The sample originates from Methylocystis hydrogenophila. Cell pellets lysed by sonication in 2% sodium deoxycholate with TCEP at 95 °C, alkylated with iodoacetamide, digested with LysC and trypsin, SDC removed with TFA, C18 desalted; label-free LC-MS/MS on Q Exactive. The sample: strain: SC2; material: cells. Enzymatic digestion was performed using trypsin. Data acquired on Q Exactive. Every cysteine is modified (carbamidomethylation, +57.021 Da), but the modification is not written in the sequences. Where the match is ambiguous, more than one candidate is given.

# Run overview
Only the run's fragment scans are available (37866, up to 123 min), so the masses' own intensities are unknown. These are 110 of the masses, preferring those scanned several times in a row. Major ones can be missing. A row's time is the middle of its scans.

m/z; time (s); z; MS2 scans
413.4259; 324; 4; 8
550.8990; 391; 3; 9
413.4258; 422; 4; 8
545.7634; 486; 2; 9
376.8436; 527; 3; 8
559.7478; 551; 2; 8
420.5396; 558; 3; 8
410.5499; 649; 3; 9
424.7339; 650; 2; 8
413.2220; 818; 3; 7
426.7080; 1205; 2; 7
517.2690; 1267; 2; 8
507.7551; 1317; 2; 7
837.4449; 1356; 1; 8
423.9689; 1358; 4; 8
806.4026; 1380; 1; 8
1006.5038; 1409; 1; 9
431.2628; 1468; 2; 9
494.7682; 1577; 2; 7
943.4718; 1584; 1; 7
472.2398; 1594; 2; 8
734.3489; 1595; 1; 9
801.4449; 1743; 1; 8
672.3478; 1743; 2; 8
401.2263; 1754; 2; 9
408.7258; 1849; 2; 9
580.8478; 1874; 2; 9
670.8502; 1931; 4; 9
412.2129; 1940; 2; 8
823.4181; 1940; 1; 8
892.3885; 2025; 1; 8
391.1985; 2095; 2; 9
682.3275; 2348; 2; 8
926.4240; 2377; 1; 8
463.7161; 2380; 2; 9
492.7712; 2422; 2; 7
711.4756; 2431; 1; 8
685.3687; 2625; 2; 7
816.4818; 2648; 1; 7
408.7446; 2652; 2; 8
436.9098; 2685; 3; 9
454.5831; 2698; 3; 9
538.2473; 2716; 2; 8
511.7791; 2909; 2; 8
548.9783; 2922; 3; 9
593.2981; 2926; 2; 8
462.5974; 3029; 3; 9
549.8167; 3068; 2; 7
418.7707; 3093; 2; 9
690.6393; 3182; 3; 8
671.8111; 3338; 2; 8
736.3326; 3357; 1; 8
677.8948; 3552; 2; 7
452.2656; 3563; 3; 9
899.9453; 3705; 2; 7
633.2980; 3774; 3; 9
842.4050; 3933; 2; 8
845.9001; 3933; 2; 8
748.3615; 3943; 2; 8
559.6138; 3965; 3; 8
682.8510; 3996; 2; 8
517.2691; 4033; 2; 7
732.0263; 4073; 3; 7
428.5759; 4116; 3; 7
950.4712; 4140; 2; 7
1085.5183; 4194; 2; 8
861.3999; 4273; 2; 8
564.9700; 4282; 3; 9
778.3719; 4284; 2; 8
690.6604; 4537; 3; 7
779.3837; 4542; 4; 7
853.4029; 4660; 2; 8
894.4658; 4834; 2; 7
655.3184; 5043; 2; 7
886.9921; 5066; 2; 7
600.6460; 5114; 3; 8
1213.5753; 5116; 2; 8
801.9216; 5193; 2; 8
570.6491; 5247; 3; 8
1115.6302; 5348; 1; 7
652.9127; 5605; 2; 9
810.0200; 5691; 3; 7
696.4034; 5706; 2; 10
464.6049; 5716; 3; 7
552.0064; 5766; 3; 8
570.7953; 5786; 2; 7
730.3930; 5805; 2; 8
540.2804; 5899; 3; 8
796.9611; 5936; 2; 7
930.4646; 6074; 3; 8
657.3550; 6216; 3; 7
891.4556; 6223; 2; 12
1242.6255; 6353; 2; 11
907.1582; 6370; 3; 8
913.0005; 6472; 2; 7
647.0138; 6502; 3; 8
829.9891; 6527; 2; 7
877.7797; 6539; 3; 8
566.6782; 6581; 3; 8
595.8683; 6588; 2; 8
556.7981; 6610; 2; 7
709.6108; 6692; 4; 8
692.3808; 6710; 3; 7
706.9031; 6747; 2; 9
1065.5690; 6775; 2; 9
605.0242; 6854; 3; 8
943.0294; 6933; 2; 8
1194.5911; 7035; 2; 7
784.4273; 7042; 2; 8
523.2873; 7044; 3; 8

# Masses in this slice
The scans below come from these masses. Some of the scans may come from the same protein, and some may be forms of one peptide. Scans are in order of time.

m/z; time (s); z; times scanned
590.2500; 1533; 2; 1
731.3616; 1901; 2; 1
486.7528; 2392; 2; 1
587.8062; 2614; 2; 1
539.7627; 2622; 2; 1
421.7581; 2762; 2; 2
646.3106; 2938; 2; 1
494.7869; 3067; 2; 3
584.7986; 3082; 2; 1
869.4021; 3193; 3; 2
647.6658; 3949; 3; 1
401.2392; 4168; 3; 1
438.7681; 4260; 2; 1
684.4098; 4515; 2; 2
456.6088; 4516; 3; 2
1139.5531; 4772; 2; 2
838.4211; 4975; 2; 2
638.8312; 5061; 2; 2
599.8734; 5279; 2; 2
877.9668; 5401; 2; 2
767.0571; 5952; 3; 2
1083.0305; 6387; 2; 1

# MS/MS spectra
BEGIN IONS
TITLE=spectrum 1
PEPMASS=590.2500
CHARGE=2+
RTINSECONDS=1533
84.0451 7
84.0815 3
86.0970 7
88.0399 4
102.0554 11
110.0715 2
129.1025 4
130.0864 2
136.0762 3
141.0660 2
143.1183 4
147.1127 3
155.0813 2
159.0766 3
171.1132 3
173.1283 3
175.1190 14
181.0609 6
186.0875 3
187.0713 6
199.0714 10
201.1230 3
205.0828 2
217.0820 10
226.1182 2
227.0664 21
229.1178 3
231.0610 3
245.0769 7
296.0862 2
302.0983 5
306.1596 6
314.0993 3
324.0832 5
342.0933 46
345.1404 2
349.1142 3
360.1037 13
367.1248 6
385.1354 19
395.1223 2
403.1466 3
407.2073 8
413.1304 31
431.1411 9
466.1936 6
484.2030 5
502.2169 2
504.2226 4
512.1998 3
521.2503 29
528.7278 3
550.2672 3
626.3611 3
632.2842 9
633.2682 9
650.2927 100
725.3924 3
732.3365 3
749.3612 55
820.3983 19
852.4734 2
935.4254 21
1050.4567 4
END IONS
Fragment matches:
* 175.1190 = y1
* 306.1596 = y2
* 407.2073 = y3
* 521.2503 = y4
* 650.2927 = y5
* 749.3612 = y6
* 820.3983 = y7
* 935.4254 = y8
* 1050.4567 = y9
* 245.0769 = b2
* 360.1037 = b3
* 431.1411 = b4
* 504.2226 = y4-NH3
* 632.2842 = y5-H2O
* 633.2682 = y5-NH3
* 732.3365 = y6-NH3
* 227.0664 = b2-H2O
* 342.0933 = b3-H2O
* 413.1304 = b4-H2O
* 512.1998 = b5-H2O
* 102.0554 = a1
* 217.0820 = a2
* 403.1466 = a4
* 143.1183 = int(AV-CO)
* 159.0766 = int(DA-CO)
* 171.1132 = int(AV)
* 187.0713 = int(DA)
* 201.1230 = int(VE-CO)
* 229.1178 = int(VE)
* 231.0610 = int(DD)
* 302.0983 = int(DDA)
* 345.1404 = int(ENT)
* 84.0451 = imm. E-H2O
* 88.0399 = imm. D
Peptide: EDDAVENTMR
Conf.: near certain
Not ruled out: none close
Source protein: CBS domain-containing protein (F7D13_02360, A0ABX6EDL0, Methylocystis rosea)

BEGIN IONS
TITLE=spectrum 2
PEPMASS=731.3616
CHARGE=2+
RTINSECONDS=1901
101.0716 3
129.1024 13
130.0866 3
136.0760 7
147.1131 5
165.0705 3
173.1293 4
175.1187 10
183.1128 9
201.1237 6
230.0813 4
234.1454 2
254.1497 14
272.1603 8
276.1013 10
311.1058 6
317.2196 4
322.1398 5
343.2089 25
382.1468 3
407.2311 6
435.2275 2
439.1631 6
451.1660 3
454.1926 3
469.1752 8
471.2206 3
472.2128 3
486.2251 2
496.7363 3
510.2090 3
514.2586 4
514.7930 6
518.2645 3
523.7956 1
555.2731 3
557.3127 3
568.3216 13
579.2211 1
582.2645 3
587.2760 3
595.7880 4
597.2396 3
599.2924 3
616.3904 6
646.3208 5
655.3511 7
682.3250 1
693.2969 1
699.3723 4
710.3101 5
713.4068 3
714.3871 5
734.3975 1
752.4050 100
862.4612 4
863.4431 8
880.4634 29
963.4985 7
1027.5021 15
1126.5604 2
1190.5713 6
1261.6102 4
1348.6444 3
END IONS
Fragment matches:
* 175.1187 = y1
* 343.2089 = y3
* 568.3216 = y5
* 655.3511 = y6
* 752.4050 = y7
* 880.4634 = y8
* 1027.5021 = y9
* 514.2586 = y9++
* 1190.5713 = y10
* 595.7880 = y10++
* 1261.6102 = y11
* 1348.6444 = y12
* 201.1237 = b2
* 272.1603 = b3
* 435.2275 = b4
* 582.2645 = b5
* 710.3101 = b6
* 734.3975 = y7-H2O
* 862.4612 = y8-H2O
* 863.4431 = y8-NH3
* 963.4985 = y9-CH4SO
* 1126.5604 = y10-CH4SO
* 587.2760 = y10-NH3++
* 183.1128 = b2-H2O
* 254.1497 = b3-H2O
* 518.2645 = b5-CH4SO
* 646.3208 = b6-CH4SO
* 693.2969 = b6-NH3
* 173.1293 = a2
* 407.2311 = a4
* 682.3250 = a6
* 276.1013 = int(M[Oxidation]Q)
* 311.1058 = int(YM[Oxidation])
* 322.1398 = int(SAY)
* 382.1468 = int(AYM[Oxidation])
* 439.1631 = int(YM[Oxidation]Q)
* 469.1752 = int(SAYM[Oxidation])
* 101.0716 = imm. Q
* 136.0760 = imm. Y
Peptide: ISAYM[Oxidation]QPSPQPAR
Conf.: near certain
Not ruled out: none close
Source protein: CBS domain-containing protein (F7D13_02360, A0ABX6EDL0, Methylocystis rosea)

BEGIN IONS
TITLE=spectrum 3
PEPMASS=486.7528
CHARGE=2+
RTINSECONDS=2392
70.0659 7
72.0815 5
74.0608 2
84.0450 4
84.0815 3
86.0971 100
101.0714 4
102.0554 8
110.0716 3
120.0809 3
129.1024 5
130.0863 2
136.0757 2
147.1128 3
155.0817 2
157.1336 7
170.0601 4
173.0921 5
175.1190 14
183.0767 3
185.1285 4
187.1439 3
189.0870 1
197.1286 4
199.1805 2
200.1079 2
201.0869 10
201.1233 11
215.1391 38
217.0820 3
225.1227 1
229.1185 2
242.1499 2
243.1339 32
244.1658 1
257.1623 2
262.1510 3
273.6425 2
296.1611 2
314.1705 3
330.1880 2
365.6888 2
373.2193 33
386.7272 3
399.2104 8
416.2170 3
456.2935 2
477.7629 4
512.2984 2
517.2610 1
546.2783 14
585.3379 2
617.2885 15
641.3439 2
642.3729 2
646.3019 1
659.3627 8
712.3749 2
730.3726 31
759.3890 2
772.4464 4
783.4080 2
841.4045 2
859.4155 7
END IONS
Fragment matches:
* 175.1190 = y1
* 373.2193 = y3
* 617.2885 = y5
* 730.3726 = y6
* 365.6888 = y6++
* 859.4155 = y7
* 243.1339 = b2
* 841.4045 = y7-H2O
* 225.1227 = b2-H2O
* 215.1391 = a2
* 70.0659 = imm. P
* 74.0608 = imm. T
* 84.0450 = imm. E-H2O
* 86.0971 = imm. L/I
* 102.0554 = imm. E
Peptide: LEIEDPTR
Conf.: likely
Not ruled out: none close
Source protein: Transcription termination factor Rho (rho, A0A3G8M792, Methylocystis rosea), if the peptide is right

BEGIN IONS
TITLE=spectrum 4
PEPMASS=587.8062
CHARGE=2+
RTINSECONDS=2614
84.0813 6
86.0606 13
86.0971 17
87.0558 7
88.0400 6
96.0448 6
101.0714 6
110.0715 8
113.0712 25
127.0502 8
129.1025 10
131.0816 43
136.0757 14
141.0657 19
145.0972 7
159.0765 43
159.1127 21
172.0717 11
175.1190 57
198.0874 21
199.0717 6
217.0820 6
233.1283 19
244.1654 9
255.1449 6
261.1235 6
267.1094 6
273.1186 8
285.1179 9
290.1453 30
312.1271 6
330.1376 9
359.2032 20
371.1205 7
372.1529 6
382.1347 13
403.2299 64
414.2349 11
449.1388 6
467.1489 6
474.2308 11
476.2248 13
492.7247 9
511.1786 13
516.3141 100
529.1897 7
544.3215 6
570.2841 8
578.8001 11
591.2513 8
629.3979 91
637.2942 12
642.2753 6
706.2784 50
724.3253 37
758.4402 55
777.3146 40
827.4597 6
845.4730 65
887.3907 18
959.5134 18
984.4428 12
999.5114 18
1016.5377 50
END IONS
Fragment matches:
* 175.1190 = y1
* 290.1453 = y2
* 403.2299 = y3
* 516.3141 = y4
* 629.3979 = y5
* 758.4402 = y6
* 845.4730 = y7
* 959.5134 = y8
* 1016.5377 = y9
* 159.0765 = b2
* 330.1376 = b4
* 273.1186 = y2-NH3
* 827.4597 = y7-H2O
* 414.2349 = y7-H2O++
* 999.5114 = y9-NH3
* 141.0657 = b2-H2O
* 198.0874 = b3-H2O
* 312.1271 = b4-H2O
* 529.1897 = b6-NH3
* 642.2753 = b7-NH3
* 131.0816 = a2
* 578.8001 = prec-H2O++
* 172.0717 = int(GN)
* 199.0717 = int(SE-H2O)
* 217.0820 = int(SE)
* 86.0971 = imm. L/I
* 87.0558 = imm. N
* 88.0400 = imm. D
Peptide: GTGNSEIILDR
Conf.: near certain
Not ruled out: none close
Source protein: Transcription termination factor Rho (rho, A0A3G8M792, Methylocystis rosea)
Apparently also in the isolation window: RGFDDDAPYSYDSPR [z=3] - y3 359.2032, y4 474.2308, b4 476.2248, b5 591.2513, y5 637.2942, b6 706.2784, y6 724.3253, b7 777.3146, y7 887.3907, y8 984.4428

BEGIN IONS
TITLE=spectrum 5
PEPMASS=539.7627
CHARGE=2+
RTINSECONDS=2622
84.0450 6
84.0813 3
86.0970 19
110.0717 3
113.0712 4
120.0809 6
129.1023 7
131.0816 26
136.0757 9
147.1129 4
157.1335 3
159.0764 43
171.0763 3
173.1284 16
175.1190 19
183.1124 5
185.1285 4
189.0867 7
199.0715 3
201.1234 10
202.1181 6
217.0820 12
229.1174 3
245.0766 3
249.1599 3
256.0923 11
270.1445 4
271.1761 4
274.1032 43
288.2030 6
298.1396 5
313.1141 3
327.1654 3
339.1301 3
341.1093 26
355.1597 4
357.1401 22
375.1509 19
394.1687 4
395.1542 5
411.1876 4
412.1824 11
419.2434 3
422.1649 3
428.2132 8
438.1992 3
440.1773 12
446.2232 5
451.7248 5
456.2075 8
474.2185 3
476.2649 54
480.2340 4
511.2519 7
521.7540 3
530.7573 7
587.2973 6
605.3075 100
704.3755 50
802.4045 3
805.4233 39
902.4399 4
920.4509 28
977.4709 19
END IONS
Fragment matches:
* 175.1190 = y1
* 288.2030 = y2
* 419.2434 = y3
* 476.2649 = y4
* 605.3075 = y5
* 704.3755 = y6
* 805.4233 = y7
* 920.4509 = y8
* 977.4709 = y9
* 159.0764 = b2
* 274.1032 = b3
* 375.1509 = b4
* 474.2185 = b5
* 271.1761 = y2-NH3
* 587.2973 = y5-H2O
* 902.4399 = y8-H2O
* 451.7248 = y8-H2O++
* 480.2340 = y9-H2O++
* 256.0923 = b3-H2O
* 357.1401 = b4-H2O
* 456.2075 = b5-H2O
* 131.0816 = a2
* 446.2232 = a5
* 530.7573 = prec-H2O++
* 173.1284 = int(TV-CO)
* 183.1124 = int(TV-H2O)
* 189.0867 = int(DT-CO)
* 199.0715 = int(DT-H2O)
* 201.1234 = int(TV)
* 217.0820 = int(DT)
* 229.1174 = int(VE)
* 84.0450 = imm. E-H2O
* 86.0970 = imm. L/I
Peptide: TGDTVEGMIR
Conf.: near certain
Not ruled out: none close
Source protein: Transcription termination factor Rho (rho, A0A3G8M792, Methylocystis rosea)

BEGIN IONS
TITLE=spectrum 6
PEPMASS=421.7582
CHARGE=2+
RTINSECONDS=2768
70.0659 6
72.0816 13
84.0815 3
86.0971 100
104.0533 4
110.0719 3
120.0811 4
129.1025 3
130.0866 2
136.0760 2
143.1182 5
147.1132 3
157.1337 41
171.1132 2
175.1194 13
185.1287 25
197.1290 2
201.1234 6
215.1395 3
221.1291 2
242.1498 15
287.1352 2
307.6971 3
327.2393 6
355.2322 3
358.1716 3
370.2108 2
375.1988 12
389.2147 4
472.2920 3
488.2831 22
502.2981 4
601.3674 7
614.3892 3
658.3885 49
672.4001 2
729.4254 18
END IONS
Fragment matches:
* 175.1194 = y1
* 375.1988 = y3
* 488.2831 = y4
* 601.3674 = y5
* 658.3885 = y6
* 729.4254 = y7
* 185.1287 = b2
* 242.1498 = b3
* 355.2322 = b4
* 287.1352 = y2-NH3
* 358.1716 = y3-NH3
* 157.1337 = a2
* 327.2393 = a4
* 143.1182 = int(GL-CO)
* 171.1132 = int(GL)
* 86.0971 = imm. L/I
Peptide: LAGLIAER
Conf.: likely
Not ruled out: LAGILAER - long shot
Source protein: CBS domain-containing protein (F7D13_02360, A0ABX6EDL0, Methylocystis rosea)

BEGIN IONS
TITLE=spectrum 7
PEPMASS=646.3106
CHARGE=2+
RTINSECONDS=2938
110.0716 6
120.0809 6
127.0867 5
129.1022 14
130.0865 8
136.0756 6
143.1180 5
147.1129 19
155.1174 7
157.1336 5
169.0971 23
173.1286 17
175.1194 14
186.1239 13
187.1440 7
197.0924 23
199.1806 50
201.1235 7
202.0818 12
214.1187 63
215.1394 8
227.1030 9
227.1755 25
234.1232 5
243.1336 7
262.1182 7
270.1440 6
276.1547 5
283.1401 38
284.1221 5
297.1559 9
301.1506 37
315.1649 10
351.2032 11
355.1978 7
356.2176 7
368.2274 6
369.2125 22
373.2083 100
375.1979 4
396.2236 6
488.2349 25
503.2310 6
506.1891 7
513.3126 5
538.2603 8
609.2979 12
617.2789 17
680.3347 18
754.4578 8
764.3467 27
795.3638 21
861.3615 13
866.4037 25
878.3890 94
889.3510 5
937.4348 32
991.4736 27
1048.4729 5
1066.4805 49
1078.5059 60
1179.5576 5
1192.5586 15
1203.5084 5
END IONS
Fragment matches:
* 147.1129 = y1
* 276.1547 = y2
* 373.2083 = y3
* 488.2349 = y4
* 617.2789 = y5
* 764.3467 = y6
* 878.3890 = y7
* 991.4736 = y8
* 1078.5059 = y9
* 1192.5586 = y10
* 214.1187 = b2
* 301.1506 = b3
* 129.1022 = y1-H2O
* 130.0865 = y1-NH3
* 355.1978 = y3-H2O
* 861.3615 = y7-NH3
* 197.0924 = b2-NH3
* 283.1401 = b3-H2O
* 284.1221 = b3-NH3
* 396.2236 = b4-H2O
* 186.1239 = a2
* 173.1286 = int(SI-CO)
* 201.1235 = int(SI)
* 202.0818 = int(NS)
* 227.1030 = int(PE)
* 234.1232 = int(NF-CO)
* 262.1182 = int(NF)
* 297.1559 = int(NSI-H2O)
* 315.1649 = int(NSI)
* 506.1891 = int(NFED)
* 120.0809 = imm. F
Peptide: VNSINFEDPEK
Conf.: near certain
Not ruled out: none close
Source protein: Transcription termination factor Rho (rho, A0A3G8M792, Methylocystis rosea)
Apparently also in the isolation window: LLEAADAAYAER [z=2] - y1 175.1194, b2 227.1755, b3 356.2176, y3 375.1979, y4 538.2603, y5 609.2979, y6 680.3347, y7 795.3638, y8 866.4037, y9 937.4348, y10 1066.4805, y11 1179.5576

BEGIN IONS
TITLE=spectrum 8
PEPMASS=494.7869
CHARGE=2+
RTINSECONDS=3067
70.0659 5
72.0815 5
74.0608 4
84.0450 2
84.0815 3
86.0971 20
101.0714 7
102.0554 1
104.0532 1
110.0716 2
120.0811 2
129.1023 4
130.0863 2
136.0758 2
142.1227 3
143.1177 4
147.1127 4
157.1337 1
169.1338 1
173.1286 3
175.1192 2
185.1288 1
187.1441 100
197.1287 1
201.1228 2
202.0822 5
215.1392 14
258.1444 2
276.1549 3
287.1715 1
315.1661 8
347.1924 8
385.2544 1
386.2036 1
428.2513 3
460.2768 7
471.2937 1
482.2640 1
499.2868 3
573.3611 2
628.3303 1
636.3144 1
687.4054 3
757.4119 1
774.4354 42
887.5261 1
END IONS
Fragment matches:
* 147.1127 = y1
* 276.1549 = y2
* 347.1924 = y3
* 460.2768 = y4
* 573.3611 = y5
* 687.4054 = y6
* 774.4354 = y7
* 887.5261 = y8
* 215.1392 = b2
* 129.1023 = y1-H2O
* 130.0863 = y1-NH3
* 258.1444 = y2-H2O
* 757.4119 = y7-NH3
* 197.1287 = b2-H2O
* 74.0608 = a1
* 187.1441 = a2
* 157.1337 = int(LA-CO)
* 173.1286 = int(IS-CO)
* 185.1288 = int(LA)
* 201.1228 = int(IS)
* 202.0822 = int(SN)
* 315.1661 = int(ISN)
* 428.2513 = int(ISNI)
* 84.0450 = imm. E-H2O
* 84.0815 = imm. K-NH3
* 86.0971 = imm. L/I
* 102.0554 = imm. E
Peptide: TISNILAEK
Conf.: near certain
Not ruled out: none close
Source protein: CBS domain-containing protein (F7D13_02360, A0ABX6EDL0, Methylocystis rosea)

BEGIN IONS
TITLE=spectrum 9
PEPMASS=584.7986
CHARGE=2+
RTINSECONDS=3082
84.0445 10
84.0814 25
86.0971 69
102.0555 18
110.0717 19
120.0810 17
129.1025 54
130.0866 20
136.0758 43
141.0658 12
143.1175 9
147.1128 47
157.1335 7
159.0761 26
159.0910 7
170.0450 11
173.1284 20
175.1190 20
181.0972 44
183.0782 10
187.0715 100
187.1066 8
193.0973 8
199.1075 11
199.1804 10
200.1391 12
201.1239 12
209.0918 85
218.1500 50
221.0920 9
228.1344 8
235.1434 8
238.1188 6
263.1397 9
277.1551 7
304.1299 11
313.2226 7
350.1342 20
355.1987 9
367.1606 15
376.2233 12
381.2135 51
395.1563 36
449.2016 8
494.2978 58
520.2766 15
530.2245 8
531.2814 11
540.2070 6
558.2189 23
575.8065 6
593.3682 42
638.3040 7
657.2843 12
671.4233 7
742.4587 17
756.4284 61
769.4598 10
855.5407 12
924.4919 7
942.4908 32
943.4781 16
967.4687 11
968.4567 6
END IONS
Fragment matches:
* 147.1128 = y1
* 218.1500 = y2
* 381.2135 = y3
* 494.2978 = y4
* 593.3682 = y5
* 756.4284 = y6
* 942.4908 = y8
* 520.2766 = y9++
* 129.1025 = y1-H2O
* 130.0866 = y1-NH3
* 200.1391 = y2-H2O
* 201.1239 = y2-NH3
* 209.0918 = b2-H2O
* 395.1563 = b4-H2O
* 558.2189 = b5-H2O
* 657.2843 = b6-H2O
* 102.0555 = a1
* 199.1075 = a2
* 159.0761 = int(GE-CO)
* 187.0715 = int(GE)
* 235.1434 = int(YV-CO)
* 263.1397 = int(YV)
* 277.1551 = int(LY)
* 350.1342 = int(GEY)
* 376.2233 = int(YVL)
* 449.2016 = int(GEYV)
* 84.0445 = imm. E-H2O
* 84.0814 = imm. K-NH3
* 86.0971 = imm. L/I
* 136.0758 = imm. Y
Peptide: EPGEYVLYAK
Conf.: near certain
Not ruled out: none close
Source protein: Uncharacterized protein (EHO51_11480, A0A3G8M6S9, Methylocystis rosea)

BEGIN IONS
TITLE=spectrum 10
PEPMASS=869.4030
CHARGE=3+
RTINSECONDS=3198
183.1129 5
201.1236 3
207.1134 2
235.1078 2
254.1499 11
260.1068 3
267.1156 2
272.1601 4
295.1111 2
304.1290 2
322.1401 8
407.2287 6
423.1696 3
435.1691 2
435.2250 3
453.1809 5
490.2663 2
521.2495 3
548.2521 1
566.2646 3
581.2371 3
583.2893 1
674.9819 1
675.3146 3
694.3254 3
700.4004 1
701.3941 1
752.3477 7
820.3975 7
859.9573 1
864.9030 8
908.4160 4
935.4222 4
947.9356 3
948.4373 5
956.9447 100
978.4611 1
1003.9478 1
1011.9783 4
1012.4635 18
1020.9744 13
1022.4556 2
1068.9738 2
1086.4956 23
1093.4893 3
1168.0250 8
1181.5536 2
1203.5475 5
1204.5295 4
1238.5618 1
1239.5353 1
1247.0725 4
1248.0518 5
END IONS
Against scan 1, this peptide measures about 1426.70 Da heavier. The peaks in common include scan 1's y4, y7 and y8.
Fragment matches:
* 521.2495 = y4
* 820.3975 = y7
* 935.4222 = y8
* 752.3477 = y13++
* 864.9030 = y15++
* 908.4160 = y16++
* 956.9447 = y17++
* 1020.9744 = y18++
* 1086.4956 = y19++
* 1168.0250 = y20++
* 1203.5475 = y21++
* 1247.0725 = y22++
* 201.1236 = b2
* 272.1601 = b3
* 435.2250 = b4
* 566.2646 = b5
* 694.3254 = b6
* 947.9356 = y17-H2O++
* 948.4373 = y17-NH3++
* 1011.9783 = y18-H2O++
* 1012.4635 = y18-NH3++
* 183.1129 = b2-H2O
* 254.1499 = b3-H2O
* 548.2521 = b5-H2O
* 407.2287 = a4
* 207.1134 = int(AY-CO)
* 235.1078 = int(AY)
* 260.1068 = int(MQ)
* 267.1156 = int(YM-CO)
* 295.1111 = int(YM)
* 304.1290 = int(SAY-H2O)
* 322.1401 = int(SAY)
* 423.1696 = int(YMQ)
* 453.1809 = int(SAYM)
Peptide: ISAYMQPSPQPAREDDAVENTMR
Conf.: near certain
Not ruled out: none close
Source protein: CBS domain-containing protein (F7D13_02360, A0ABX6EDL0, Methylocystis rosea)

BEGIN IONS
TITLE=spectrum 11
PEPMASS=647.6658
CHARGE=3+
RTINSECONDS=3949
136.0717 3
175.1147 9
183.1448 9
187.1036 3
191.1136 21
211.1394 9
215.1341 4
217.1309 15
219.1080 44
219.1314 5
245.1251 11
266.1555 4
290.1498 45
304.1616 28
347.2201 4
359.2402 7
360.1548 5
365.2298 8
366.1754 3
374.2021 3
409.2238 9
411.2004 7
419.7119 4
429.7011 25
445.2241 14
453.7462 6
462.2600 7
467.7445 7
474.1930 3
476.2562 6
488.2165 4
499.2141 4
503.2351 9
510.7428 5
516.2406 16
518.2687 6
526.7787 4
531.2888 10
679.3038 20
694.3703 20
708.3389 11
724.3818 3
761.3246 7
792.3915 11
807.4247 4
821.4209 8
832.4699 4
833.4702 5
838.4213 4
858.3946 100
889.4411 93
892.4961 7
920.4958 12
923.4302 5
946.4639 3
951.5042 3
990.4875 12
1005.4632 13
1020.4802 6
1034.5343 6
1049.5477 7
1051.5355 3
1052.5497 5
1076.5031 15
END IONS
Fragment matches:
* 304.1616 = y2
* 516.2406 = y4
* 679.3038 = y5
* 792.3915 = y6
* 889.4411 = y7
* 445.2241 = y7++
* 990.4875 = y8
* 365.2298 = b3
* 724.3818 = b6
* 838.4213 = b7
* 419.7119 = b7++
* 951.5042 = b8
* 476.2562 = b8++
* 1052.5497 = b9
* 526.7787 = b9++
* 499.2141 = y4-NH3
* 347.2201 = b3-H2O
* 411.2004 = b7-NH3++
* 467.7445 = b8-NH3++
* 1034.5343 = b9-H2O
* 518.2687 = b9-NH3++
* 360.1548 = int(PFD)
Peptide: HKVPFDNLTPLYPDER
Conf.: near certain
Not ruled out: none close
Source protein: Transcription termination factor Rho (rho, A0A3G8M792, Methylocystis rosea)

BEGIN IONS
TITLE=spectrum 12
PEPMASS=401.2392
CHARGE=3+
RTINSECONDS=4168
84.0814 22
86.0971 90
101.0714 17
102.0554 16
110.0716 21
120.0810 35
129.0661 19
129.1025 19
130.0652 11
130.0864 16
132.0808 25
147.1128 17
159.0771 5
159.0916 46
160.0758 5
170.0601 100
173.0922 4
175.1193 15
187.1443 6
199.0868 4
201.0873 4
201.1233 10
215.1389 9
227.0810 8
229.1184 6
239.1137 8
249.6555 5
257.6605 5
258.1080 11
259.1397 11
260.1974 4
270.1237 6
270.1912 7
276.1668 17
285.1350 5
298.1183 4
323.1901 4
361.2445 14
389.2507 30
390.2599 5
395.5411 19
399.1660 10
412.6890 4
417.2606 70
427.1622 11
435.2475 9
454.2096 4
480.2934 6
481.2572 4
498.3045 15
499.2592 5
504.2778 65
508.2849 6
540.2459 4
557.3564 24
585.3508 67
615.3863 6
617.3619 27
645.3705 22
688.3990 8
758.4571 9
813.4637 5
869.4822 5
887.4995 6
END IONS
Fragment matches:
* 175.1193 = y1
* 276.1668 = y2
* 389.2507 = y3
* 504.2778 = y4
* 617.3619 = y5
* 688.3990 = y6
* 270.1912 = b2
* 417.2606 = b3
* 257.6605 = b4++
* 585.3508 = b5
* 813.4637 = b7
* 259.1397 = y2-NH3
* 557.3564 = a5
* 187.1443 = int(IT-CO)
* 201.1233 = int(LD-CO)
* 215.1389 = int(IT)
* 229.1184 = int(LD)
* 86.0971 = imm. L/I
* 120.0810 = imm. F
Peptide: RIFPALDITR
Conf.: near certain
Not ruled out: none close
Source protein: Transcription termination factor Rho (rho, A0A3G8M792, Methylocystis rosea)
Apparently also in the isolation window: WGAEIFHTLK [z=3] - y1 147.1128, y2 260.1974, y3 361.2445, y4 498.3045, y5 645.3705, y6 758.4571, y7 887.4995

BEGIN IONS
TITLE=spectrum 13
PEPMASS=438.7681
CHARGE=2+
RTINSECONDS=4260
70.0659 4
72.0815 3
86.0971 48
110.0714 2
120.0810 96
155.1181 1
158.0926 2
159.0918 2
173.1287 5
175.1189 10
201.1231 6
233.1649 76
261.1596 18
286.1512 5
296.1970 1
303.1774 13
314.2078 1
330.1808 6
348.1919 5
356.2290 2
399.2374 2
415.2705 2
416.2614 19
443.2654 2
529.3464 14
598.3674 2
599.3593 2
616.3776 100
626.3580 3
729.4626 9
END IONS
Fragment matches:
* 175.1189 = y1
* 303.1774 = y3
* 416.2614 = y4
* 616.3776 = y6
* 729.4626 = y7
* 261.1596 = b2
* 158.0926 = y1-NH3
* 286.1512 = y3-NH3
* 399.2374 = y4-NH3
* 598.3674 = y6-H2O
* 356.2290 = y7-H2O++
* 443.2654 = b4-H2O
* 233.1649 = a2
* 173.1287 = int(VT-CO)
* 201.1231 = int(VT)
* 296.1970 = int(LVT-H2O)
* 314.2078 = int(LVT)
* 72.0815 = imm. V
* 86.0971 = imm. L/I
* 120.0810 = imm. F
Peptide: FLVTLGAR
Conf.: near certain
Not ruled out: none close
Source protein: Uncharacterized protein (LMG27198_47650, A0A9W6GZ47, Methylocystis echinoides)

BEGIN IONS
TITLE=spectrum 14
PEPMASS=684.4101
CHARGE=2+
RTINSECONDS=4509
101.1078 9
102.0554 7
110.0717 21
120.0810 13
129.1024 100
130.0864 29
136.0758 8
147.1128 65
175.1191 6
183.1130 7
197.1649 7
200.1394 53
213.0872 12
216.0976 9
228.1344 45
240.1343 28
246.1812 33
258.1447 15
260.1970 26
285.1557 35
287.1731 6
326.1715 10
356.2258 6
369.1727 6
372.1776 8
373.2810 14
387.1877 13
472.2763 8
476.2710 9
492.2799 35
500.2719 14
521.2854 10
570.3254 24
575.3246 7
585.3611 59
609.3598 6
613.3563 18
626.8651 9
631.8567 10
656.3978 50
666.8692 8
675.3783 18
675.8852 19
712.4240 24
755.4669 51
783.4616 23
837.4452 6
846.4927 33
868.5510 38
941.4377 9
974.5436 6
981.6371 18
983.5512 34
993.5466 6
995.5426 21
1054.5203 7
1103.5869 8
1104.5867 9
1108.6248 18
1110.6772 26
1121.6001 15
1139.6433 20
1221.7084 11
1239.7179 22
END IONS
Fragment matches:
* 147.1128 = y1
* 260.1970 = y2
* 373.2810 = y3
* 585.3611 = y5
* 656.3978 = y6
* 755.4669 = y7
* 868.5510 = y8
* 981.6371 = y9
* 1110.6772 = y10
* 1239.7179 = y11
* 258.1447 = b2
* 387.1877 = b3
* 500.2719 = b4
* 613.3563 = b5
* 712.4240 = b6
* 783.4616 = b7
* 995.5426 = b9
* 1108.6248 = b10
* 1221.7084 = b11
* 129.1024 = y1-H2O
* 130.0864 = y1-NH3
* 240.1343 = b2-H2O
* 369.1727 = b3-H2O
* 101.1078 = a1
* 472.2763 = a4
* 213.0872 = int(PD)
* 326.1715 = int(PDI)
* 372.1776 = int(EEL)
* 102.0554 = imm. E
Peptide: KEELLVAPDILK
Conf.: near certain
Not ruled out: none close
Source protein: Transcription termination factor Rho (rho, A0A3G8M792, Methylocystis rosea)

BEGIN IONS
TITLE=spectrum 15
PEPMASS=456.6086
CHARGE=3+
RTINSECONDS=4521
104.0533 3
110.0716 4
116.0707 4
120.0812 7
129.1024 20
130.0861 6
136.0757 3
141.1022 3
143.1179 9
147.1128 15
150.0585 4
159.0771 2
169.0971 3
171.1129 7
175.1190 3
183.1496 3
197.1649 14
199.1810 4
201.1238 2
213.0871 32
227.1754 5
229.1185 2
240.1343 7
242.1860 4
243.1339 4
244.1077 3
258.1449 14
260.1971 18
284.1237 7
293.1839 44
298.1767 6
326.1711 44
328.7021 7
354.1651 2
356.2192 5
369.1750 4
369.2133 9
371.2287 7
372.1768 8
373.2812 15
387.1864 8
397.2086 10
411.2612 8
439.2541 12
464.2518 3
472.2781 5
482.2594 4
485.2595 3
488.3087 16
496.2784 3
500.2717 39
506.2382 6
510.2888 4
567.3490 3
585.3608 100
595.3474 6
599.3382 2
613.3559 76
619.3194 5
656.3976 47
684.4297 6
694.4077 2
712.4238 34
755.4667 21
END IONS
The same neutral mass as scan 14, in a different charge state and at about the same time. Shared peaks include that scan's b5, b6, y1, y2, y3, y5, y6 and y7.
Fragment matches:
* 147.1128 = y1
* 260.1971 = y2
* 373.2812 = y3
* 488.3087 = y4
* 585.3608 = y5
* 293.1839 = y5++
* 656.3976 = y6
* 328.7021 = y6++
* 755.4667 = y7
* 258.1449 = b2
* 387.1864 = b3
* 500.2717 = b4
* 613.3559 = b5
* 712.4238 = b6
* 129.1024 = y1-H2O
* 130.0861 = y1-NH3
* 242.1860 = y2-H2O
* 567.3490 = y5-H2O
* 240.1343 = b2-H2O
* 369.1750 = b3-H2O
* 482.2594 = b4-H2O
* 595.3474 = b5-H2O
* 298.1767 = b5-H2O++
* 694.4077 = b6-H2O
* 472.2781 = a4
* 684.4297 = a6
* 141.1022 = int(AP-CO)
* 143.1179 = int(VA-CO)
* 169.0971 = int(AP)
* 171.1129 = int(VA)
* 199.1810 = int(LL-CO)
* 201.1238 = int(DI-CO)
* 213.0871 = int(PD)
* 227.1754 = int(LL)
* 229.1185 = int(DI)
* 243.1339 = int(EL)
* 284.1237 = int(APD)
* 326.1711 = int(PDI)
* 354.1651 = int(EEL-H2O)
* 356.2192 = int(ELL)
* 372.1768 = int(EEL)
* 397.2086 = int(APDI)
* 439.2541 = int(PDIL)
* 485.2595 = int(EELL)
Peptide: KEELLVAPDILK
Conf.: near certain
Not ruled out: none close
Source protein: Transcription termination factor Rho (rho, A0A3G8M792, Methylocystis rosea)

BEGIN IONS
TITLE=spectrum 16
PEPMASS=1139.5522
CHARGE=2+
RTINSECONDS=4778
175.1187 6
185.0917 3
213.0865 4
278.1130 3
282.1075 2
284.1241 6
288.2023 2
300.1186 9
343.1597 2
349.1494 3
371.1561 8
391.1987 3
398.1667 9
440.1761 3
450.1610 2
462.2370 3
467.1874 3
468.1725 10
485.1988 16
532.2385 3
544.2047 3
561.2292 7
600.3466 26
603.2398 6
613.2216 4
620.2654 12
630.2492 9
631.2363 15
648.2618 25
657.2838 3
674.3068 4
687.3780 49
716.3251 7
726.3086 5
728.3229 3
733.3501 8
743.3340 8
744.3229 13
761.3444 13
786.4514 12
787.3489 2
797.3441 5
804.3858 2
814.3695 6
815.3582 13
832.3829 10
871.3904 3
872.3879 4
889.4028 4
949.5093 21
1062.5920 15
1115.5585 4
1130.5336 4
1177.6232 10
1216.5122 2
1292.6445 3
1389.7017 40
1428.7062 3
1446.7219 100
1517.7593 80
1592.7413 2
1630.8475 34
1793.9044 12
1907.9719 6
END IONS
Fragment matches:
* 175.1187 = y1
* 288.2023 = y2
* 600.3466 = y5
* 687.3780 = y6
* 786.4514 = y7
* 949.5093 = y8
* 1062.5920 = y9
* 1177.6232 = y10
* 1292.6445 = y11
* 1389.7017 = y12
* 1446.7219 = y13
* 1517.7593 = y14
* 1630.8475 = y15
* 1793.9044 = y16
* 185.0917 = b2
* 300.1186 = b3
* 371.1561 = b4
* 485.1988 = b5
* 648.2618 = b6
* 761.3444 = b7
* 832.3829 = b8
* 889.4028 = b9
* 1216.5122 = b12
* 1428.7062 = y13-H2O
* 282.1075 = b3-H2O
* 467.1874 = b5-H2O
* 468.1725 = b5-NH3
* 630.2492 = b6-H2O
* 631.2363 = b6-NH3
* 743.3340 = b7-H2O
* 744.3229 = b7-NH3
* 814.3695 = b8-H2O
* 815.3582 = b8-NH3
* 871.3904 = b9-H2O
* 343.1597 = a4
* 620.2654 = a6
* 733.3501 = a7
* 804.3858 = a8
* 213.0865 = int(PD)
* 278.1130 = int(NY)
* 284.1241 = int(PDA)
* 349.1494 = int(ANY)
* 391.1987 = int(NYL)
* 398.1667 = int(PDAN)
* 462.2370 = int(ANYL)
* 561.2292 = int(PDANY)
Peptide: SPDANYLAGPDDIYVSPSQIR
Conf.: near certain
Not ruled out: none close
Source protein: Transcription termination factor Rho (rho, A0A3G8M792, Methylocystis rosea)

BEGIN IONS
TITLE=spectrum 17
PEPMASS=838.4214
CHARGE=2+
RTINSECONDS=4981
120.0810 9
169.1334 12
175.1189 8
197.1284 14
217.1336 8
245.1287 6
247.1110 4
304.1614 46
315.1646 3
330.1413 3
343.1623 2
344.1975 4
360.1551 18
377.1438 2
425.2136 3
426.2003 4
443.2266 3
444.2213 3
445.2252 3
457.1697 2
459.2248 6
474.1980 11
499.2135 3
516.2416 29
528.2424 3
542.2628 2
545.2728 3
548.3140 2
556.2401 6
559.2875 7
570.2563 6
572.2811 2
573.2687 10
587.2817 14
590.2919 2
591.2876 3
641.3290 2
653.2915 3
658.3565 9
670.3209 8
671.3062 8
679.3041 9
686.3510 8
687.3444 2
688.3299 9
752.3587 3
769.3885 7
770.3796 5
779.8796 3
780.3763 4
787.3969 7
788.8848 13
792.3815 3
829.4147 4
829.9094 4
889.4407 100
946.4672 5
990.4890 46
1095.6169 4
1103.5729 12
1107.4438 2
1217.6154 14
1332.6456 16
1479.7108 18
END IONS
Relative to scan 11, this peptide measures about 265.15 Da lighter. Recurring here: scan 11's y2, y4, y5, y6, y7, y7++ and y8. Shifted by that mass: scan 11's b6 to 459.2248 (b4 here), b7 to 573.2687 (b5 here), b8 to 686.3510 (b6 here), b9 to 787.3969 (b7 here).
Fragment matches:
* 175.1189 = y1
* 304.1614 = y2
* 516.2416 = y4
* 679.3041 = y5
* 792.3815 = y6
* 889.4407 = y7
* 445.2252 = y7++
* 990.4890 = y8
* 1103.5729 = y9
* 1217.6154 = y10
* 1332.6456 = y11
* 1479.7108 = y12
* 788.8848 = y13++
* 197.1284 = b2
* 344.1975 = b3
* 459.2248 = b4
* 573.2687 = b5
* 686.3510 = b6
* 787.3969 = b7
* 499.2135 = y4-NH3
* 779.8796 = y13-H2O++
* 780.3763 = y13-NH3++
* 556.2401 = b5-NH3
* 769.3885 = b7-H2O
* 169.1334 = a2
* 545.2728 = a5
* 658.3565 = a6
* 829.4147 = prec-H2O++
* 829.9094 = prec-NH3++
* 217.1336 = int(PF-CO)
* 245.1287 = int(PF)
* 343.1623 = int(DNL)
* 360.1551 = int(PFD)
* 377.1438 = int(FDN)
* 474.1980 = int(PFDN)
* 587.2817 = int(PFDNL)
* 688.3299 = int(PFDNLT)
* 120.0810 = imm. F
Peptide: VPFDNLTPLYPDER
Conf.: near certain
Not ruled out: none close
Source protein: Transcription termination factor Rho (rho, A0A3G8M792, Methylocystis rosea)

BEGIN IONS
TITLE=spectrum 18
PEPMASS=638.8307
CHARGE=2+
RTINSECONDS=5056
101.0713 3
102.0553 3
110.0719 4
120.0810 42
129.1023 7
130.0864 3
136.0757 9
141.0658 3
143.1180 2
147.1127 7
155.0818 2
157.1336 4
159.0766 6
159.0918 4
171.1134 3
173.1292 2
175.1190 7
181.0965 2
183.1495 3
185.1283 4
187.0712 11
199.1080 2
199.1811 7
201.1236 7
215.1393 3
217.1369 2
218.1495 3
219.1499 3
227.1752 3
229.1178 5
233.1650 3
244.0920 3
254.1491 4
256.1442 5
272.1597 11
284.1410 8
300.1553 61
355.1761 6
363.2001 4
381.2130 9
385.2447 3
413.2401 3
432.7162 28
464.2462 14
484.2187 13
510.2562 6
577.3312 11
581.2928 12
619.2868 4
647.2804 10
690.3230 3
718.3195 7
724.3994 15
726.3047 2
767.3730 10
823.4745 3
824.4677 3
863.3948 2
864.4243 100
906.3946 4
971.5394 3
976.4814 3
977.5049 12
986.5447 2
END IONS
Fragment matches: nothing assigned
Peptide: unknown

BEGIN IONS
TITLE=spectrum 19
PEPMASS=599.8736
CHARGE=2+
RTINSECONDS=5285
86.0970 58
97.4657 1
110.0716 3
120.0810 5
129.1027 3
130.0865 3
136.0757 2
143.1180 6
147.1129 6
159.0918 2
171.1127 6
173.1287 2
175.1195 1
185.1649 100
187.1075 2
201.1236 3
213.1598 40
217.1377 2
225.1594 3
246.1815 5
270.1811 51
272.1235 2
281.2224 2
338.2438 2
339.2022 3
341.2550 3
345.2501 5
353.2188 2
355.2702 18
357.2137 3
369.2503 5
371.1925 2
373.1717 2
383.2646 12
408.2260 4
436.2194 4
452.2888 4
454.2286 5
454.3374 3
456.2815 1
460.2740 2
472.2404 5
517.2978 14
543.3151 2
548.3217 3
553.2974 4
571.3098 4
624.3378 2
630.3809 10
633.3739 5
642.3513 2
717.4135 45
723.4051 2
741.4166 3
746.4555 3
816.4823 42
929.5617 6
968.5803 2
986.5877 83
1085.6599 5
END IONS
Fragment matches:
* 147.1129 = y1
* 246.1815 = y2
* 345.2501 = y3
* 460.2740 = y4
* 517.2978 = y5
* 630.3809 = y6
* 717.4135 = y7
* 816.4823 = y8
* 929.5617 = y9
* 986.5877 = y10
* 1085.6599 = y11
* 213.1598 = b2
* 270.1811 = b3
* 383.2646 = b4
* 129.1027 = y1-H2O
* 130.0865 = y1-NH3
* 456.2815 = y9-H2O++
* 968.5803 = y10-H2O
* 185.1649 = a2
* 355.2702 = a4
* 143.1180 = int(GL-CO)
* 171.1127 = int(GL)
* 173.1287 = int(SI-CO)
* 187.1075 = int(VS)
* 201.1236 = int(SI)
* 272.1235 = int(GDV)
* 357.2137 = int(GLVS)
* 369.2503 = int(VGLV)
* 371.1925 = int(GDVV)
* 373.1717 = int(SIGD)
* 86.0970 = imm. L/I
Peptide: LVGLVSIGDVVK
Conf.: near certain
Not ruled out: none close
Source protein: CBS domain-containing protein (F7D13_02360, A0ABX6EDL0, Methylocystis rosea)

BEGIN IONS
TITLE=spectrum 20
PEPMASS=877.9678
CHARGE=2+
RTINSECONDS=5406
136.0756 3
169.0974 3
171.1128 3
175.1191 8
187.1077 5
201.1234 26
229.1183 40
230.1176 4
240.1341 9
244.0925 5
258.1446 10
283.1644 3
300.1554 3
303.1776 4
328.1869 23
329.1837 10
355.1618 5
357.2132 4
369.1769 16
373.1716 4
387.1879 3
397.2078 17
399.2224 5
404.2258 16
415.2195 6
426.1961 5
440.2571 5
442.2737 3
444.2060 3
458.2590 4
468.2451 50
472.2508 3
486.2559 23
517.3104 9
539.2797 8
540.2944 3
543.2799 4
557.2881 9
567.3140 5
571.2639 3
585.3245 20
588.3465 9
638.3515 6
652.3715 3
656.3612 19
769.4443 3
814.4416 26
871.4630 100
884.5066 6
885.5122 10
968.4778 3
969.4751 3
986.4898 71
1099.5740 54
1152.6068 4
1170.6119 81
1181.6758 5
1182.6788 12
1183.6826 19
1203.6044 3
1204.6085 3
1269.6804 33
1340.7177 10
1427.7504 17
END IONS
Fragment matches:
* 175.1191 = y1
* 303.1776 = y2
* 404.2258 = y3
* 517.3104 = y4
* 588.3465 = y5
* 814.4416 = y7
* 871.4630 = y8
* 986.4898 = y9
* 1099.5740 = y10
* 1170.6119 = y11
* 1269.6804 = y12
* 1340.7177 = y13
* 1427.7504 = y14
* 229.1183 = b2
* 328.1869 = b3
* 415.2195 = b4
* 486.2559 = b5
* 585.3245 = b6
* 656.3612 = b7
* 769.4443 = b8
* 968.4778 = y9-H2O
* 1152.6068 = y11-H2O
* 397.2078 = b4-H2O
* 468.2451 = b5-H2O
* 567.3140 = b6-H2O
* 638.3515 = b7-H2O
* 201.1234 = a2
* 458.2590 = a5
* 169.0974 = int(VS-H2O)
* 171.1128 = int(AV)
* 187.1077 = int(VS)
* 240.1341 = int(VSA-H2O)
* 258.1446 = int(VSA)
* 300.1554 = int(ALD)
* 329.1837 = int(SAVA)
* 355.1618 = int(GPEA)
* 357.2132 = int(VSAV)
* 399.2224 = int(VALD)
* 969.4751 = y9-H2O M+1
Peptide: DIVSAVALDGPEALTQR
Conf.: near certain
Not ruled out: none close
Source protein: CBS domain-containing protein (F7D13_02360, A0ABX6EDL0, Methylocystis rosea)

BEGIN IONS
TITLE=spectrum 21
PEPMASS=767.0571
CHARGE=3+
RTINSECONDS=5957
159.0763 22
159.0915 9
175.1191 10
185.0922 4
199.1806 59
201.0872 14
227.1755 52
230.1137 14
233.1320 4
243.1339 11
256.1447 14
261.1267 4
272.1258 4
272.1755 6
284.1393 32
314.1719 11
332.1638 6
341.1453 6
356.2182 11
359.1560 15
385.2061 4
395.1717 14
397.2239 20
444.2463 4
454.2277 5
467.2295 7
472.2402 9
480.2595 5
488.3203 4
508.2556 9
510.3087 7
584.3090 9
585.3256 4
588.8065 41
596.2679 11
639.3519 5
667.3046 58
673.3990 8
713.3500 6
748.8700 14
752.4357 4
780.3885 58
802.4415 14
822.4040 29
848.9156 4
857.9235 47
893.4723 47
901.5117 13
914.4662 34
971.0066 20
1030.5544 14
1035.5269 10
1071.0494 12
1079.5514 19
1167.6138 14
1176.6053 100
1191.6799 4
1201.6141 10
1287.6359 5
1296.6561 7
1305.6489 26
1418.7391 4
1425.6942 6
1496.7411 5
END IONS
Fragment matches:
* 175.1191 = y1
* 488.3203 = y4
* 673.3990 = y6
* 802.4415 = y7
* 901.5117 = y8
* 1030.5544 = y9
* 1167.6138 = y10
* 584.3090 = y10++
* 1296.6561 = y11
* 1425.6942 = y12
* 713.3500 = y12++
* 1496.7411 = y13
* 748.8700 = y13++
* 822.4040 = y14++
* 857.9235 = y15++
* 914.4662 = y16++
* 971.0066 = y17++
* 1035.5269 = y18++
* 1071.0494 = y19++
* 159.0763 = b2
* 230.1137 = b3
* 359.1560 = b4
* 472.2402 = b5
* 585.3256 = b6
* 848.9156 = y15-H2O++
* 341.1453 = b4-H2O
* 454.2277 = b5-H2O
* 444.2463 = a5
* 272.1258 = int(AAE)
* 314.1719 = int(AEL)
* 356.2182 = int(ELL)
* 385.2061 = int(AAEL)
Peptide: SAAELLAFAEEHEVENASLLR
Conf.: near certain
Not ruled out: none close
Source protein: Transcription termination factor Rho (rho, A0A3G8M792, Methylocystis rosea)

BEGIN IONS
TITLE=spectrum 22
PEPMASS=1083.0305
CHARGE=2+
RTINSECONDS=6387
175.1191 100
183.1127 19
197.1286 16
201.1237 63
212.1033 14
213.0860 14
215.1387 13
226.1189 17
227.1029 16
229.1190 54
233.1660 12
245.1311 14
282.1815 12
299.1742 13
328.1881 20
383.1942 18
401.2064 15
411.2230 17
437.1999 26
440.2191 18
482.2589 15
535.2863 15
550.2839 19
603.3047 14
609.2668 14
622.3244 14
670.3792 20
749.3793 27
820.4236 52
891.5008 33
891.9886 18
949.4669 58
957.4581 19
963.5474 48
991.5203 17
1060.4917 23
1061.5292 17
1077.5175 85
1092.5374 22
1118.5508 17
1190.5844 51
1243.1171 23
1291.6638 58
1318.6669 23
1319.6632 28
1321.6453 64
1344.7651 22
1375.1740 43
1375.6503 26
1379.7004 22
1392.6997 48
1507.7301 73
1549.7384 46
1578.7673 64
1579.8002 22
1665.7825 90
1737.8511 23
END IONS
Fragment matches:
* 175.1191 = y1
* 437.1999 = y3
* 550.2839 = y4
* 749.3793 = y6
* 820.4236 = y7
* 949.4669 = y8
* 1077.5175 = y9
* 1291.6638 = y11
* 1392.6997 = y12
* 1507.7301 = y13
* 1578.7673 = y14
* 1665.7825 = y15
* 229.1190 = b2
* 328.1881 = b3
* 1060.4917 = y9-NH3
* 411.2230 = b4-H2O
* 482.2589 = b5-H2O
* 957.4581 = b10-H2O
* 201.1237 = a2
* 197.1286 = int(TL-H2O)
* 215.1387 = int(TL)
* 245.1311 = int(LM)
Peptide: EVVTASADTTLQEAAQLMMR
Conf.: near certain
Not ruled out: none close
Source protein: CBS domain-containing protein (F7D13_02360, A0ABX6EDL0, Methylocystis rosea)

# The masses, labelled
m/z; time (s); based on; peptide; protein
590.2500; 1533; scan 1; EDDAVENTMR; CBS domain-containing protein (A0ABX6EDL0)
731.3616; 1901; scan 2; ISAYM[Oxidation]QPSPQPAR; CBS domain-containing protein (A0ABX6EDL0)
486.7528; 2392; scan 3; LEIEDPTR (uncertain); rho, if the peptide is right
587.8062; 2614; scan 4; GTGNSEIILDR; rho
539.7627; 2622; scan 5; TGDTVEGMIR; rho
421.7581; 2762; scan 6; LAGLIAER (I or L uncertain); CBS domain-containing protein (A0ABX6EDL0)
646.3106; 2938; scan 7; VNSINFEDPEK; rho
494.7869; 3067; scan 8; TISNILAEK; CBS domain-containing protein (A0ABX6EDL0)
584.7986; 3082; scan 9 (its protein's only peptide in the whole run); EPGEYVLYAK; Uncharacterized protein (A0A3G8M6S9) (rests on one peptide)
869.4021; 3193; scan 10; ISAYMQPSPQPAREDDAVENTMR; CBS domain-containing protein (A0ABX6EDL0)
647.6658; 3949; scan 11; HKVPFDNLTPLYPDER; rho
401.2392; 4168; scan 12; RIFPALDITR; rho
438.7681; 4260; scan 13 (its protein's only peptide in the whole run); FLVTLGAR; Uncharacterized protein (A0A9W6GZ47) (rests on one peptide)
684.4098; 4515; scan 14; KEELLVAPDILK; rho
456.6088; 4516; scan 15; KEELLVAPDILK; rho
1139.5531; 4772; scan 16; SPDANYLAGPDDIYVSPSQIR; rho
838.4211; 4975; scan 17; VPFDNLTPLYPDER; rho
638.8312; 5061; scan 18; no label; -
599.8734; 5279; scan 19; LVGLVSIGDVVK; CBS domain-containing protein (A0ABX6EDL0)
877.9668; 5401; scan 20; DIVSAVALDGPEALTQR; CBS domain-containing protein (A0ABX6EDL0)
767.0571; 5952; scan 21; SAAELLAFAEEHEVENASLLR; rho
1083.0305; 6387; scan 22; EVVTASADTTLQEAAQLMMR; CBS domain-containing protein (A0ABX6EDL0)

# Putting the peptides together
- Scans 1, 2, 6, 8, 10, 19, 20 and 22: 8 peptides of CBS domain-containing protein (F7D13_02360, A0ABX6EDL0, Methylocystis rosea). These scans cover residues 2-10, 13-32, 47-94 and 112-123 of its 143 residues.
- Scans 4, 5, 7, 11, 12, 14, 15, 16, 17 and 21: 9 peptides of Transcription termination factor Rho (rho, A0A3G8M792, Methylocystis rosea). These scans cover residues 13-33, 70-90, 96-105, 119-129, 132-147, 340-350, 356-365 and 370-381 of its 421 residues. Scan 3 may belong here too.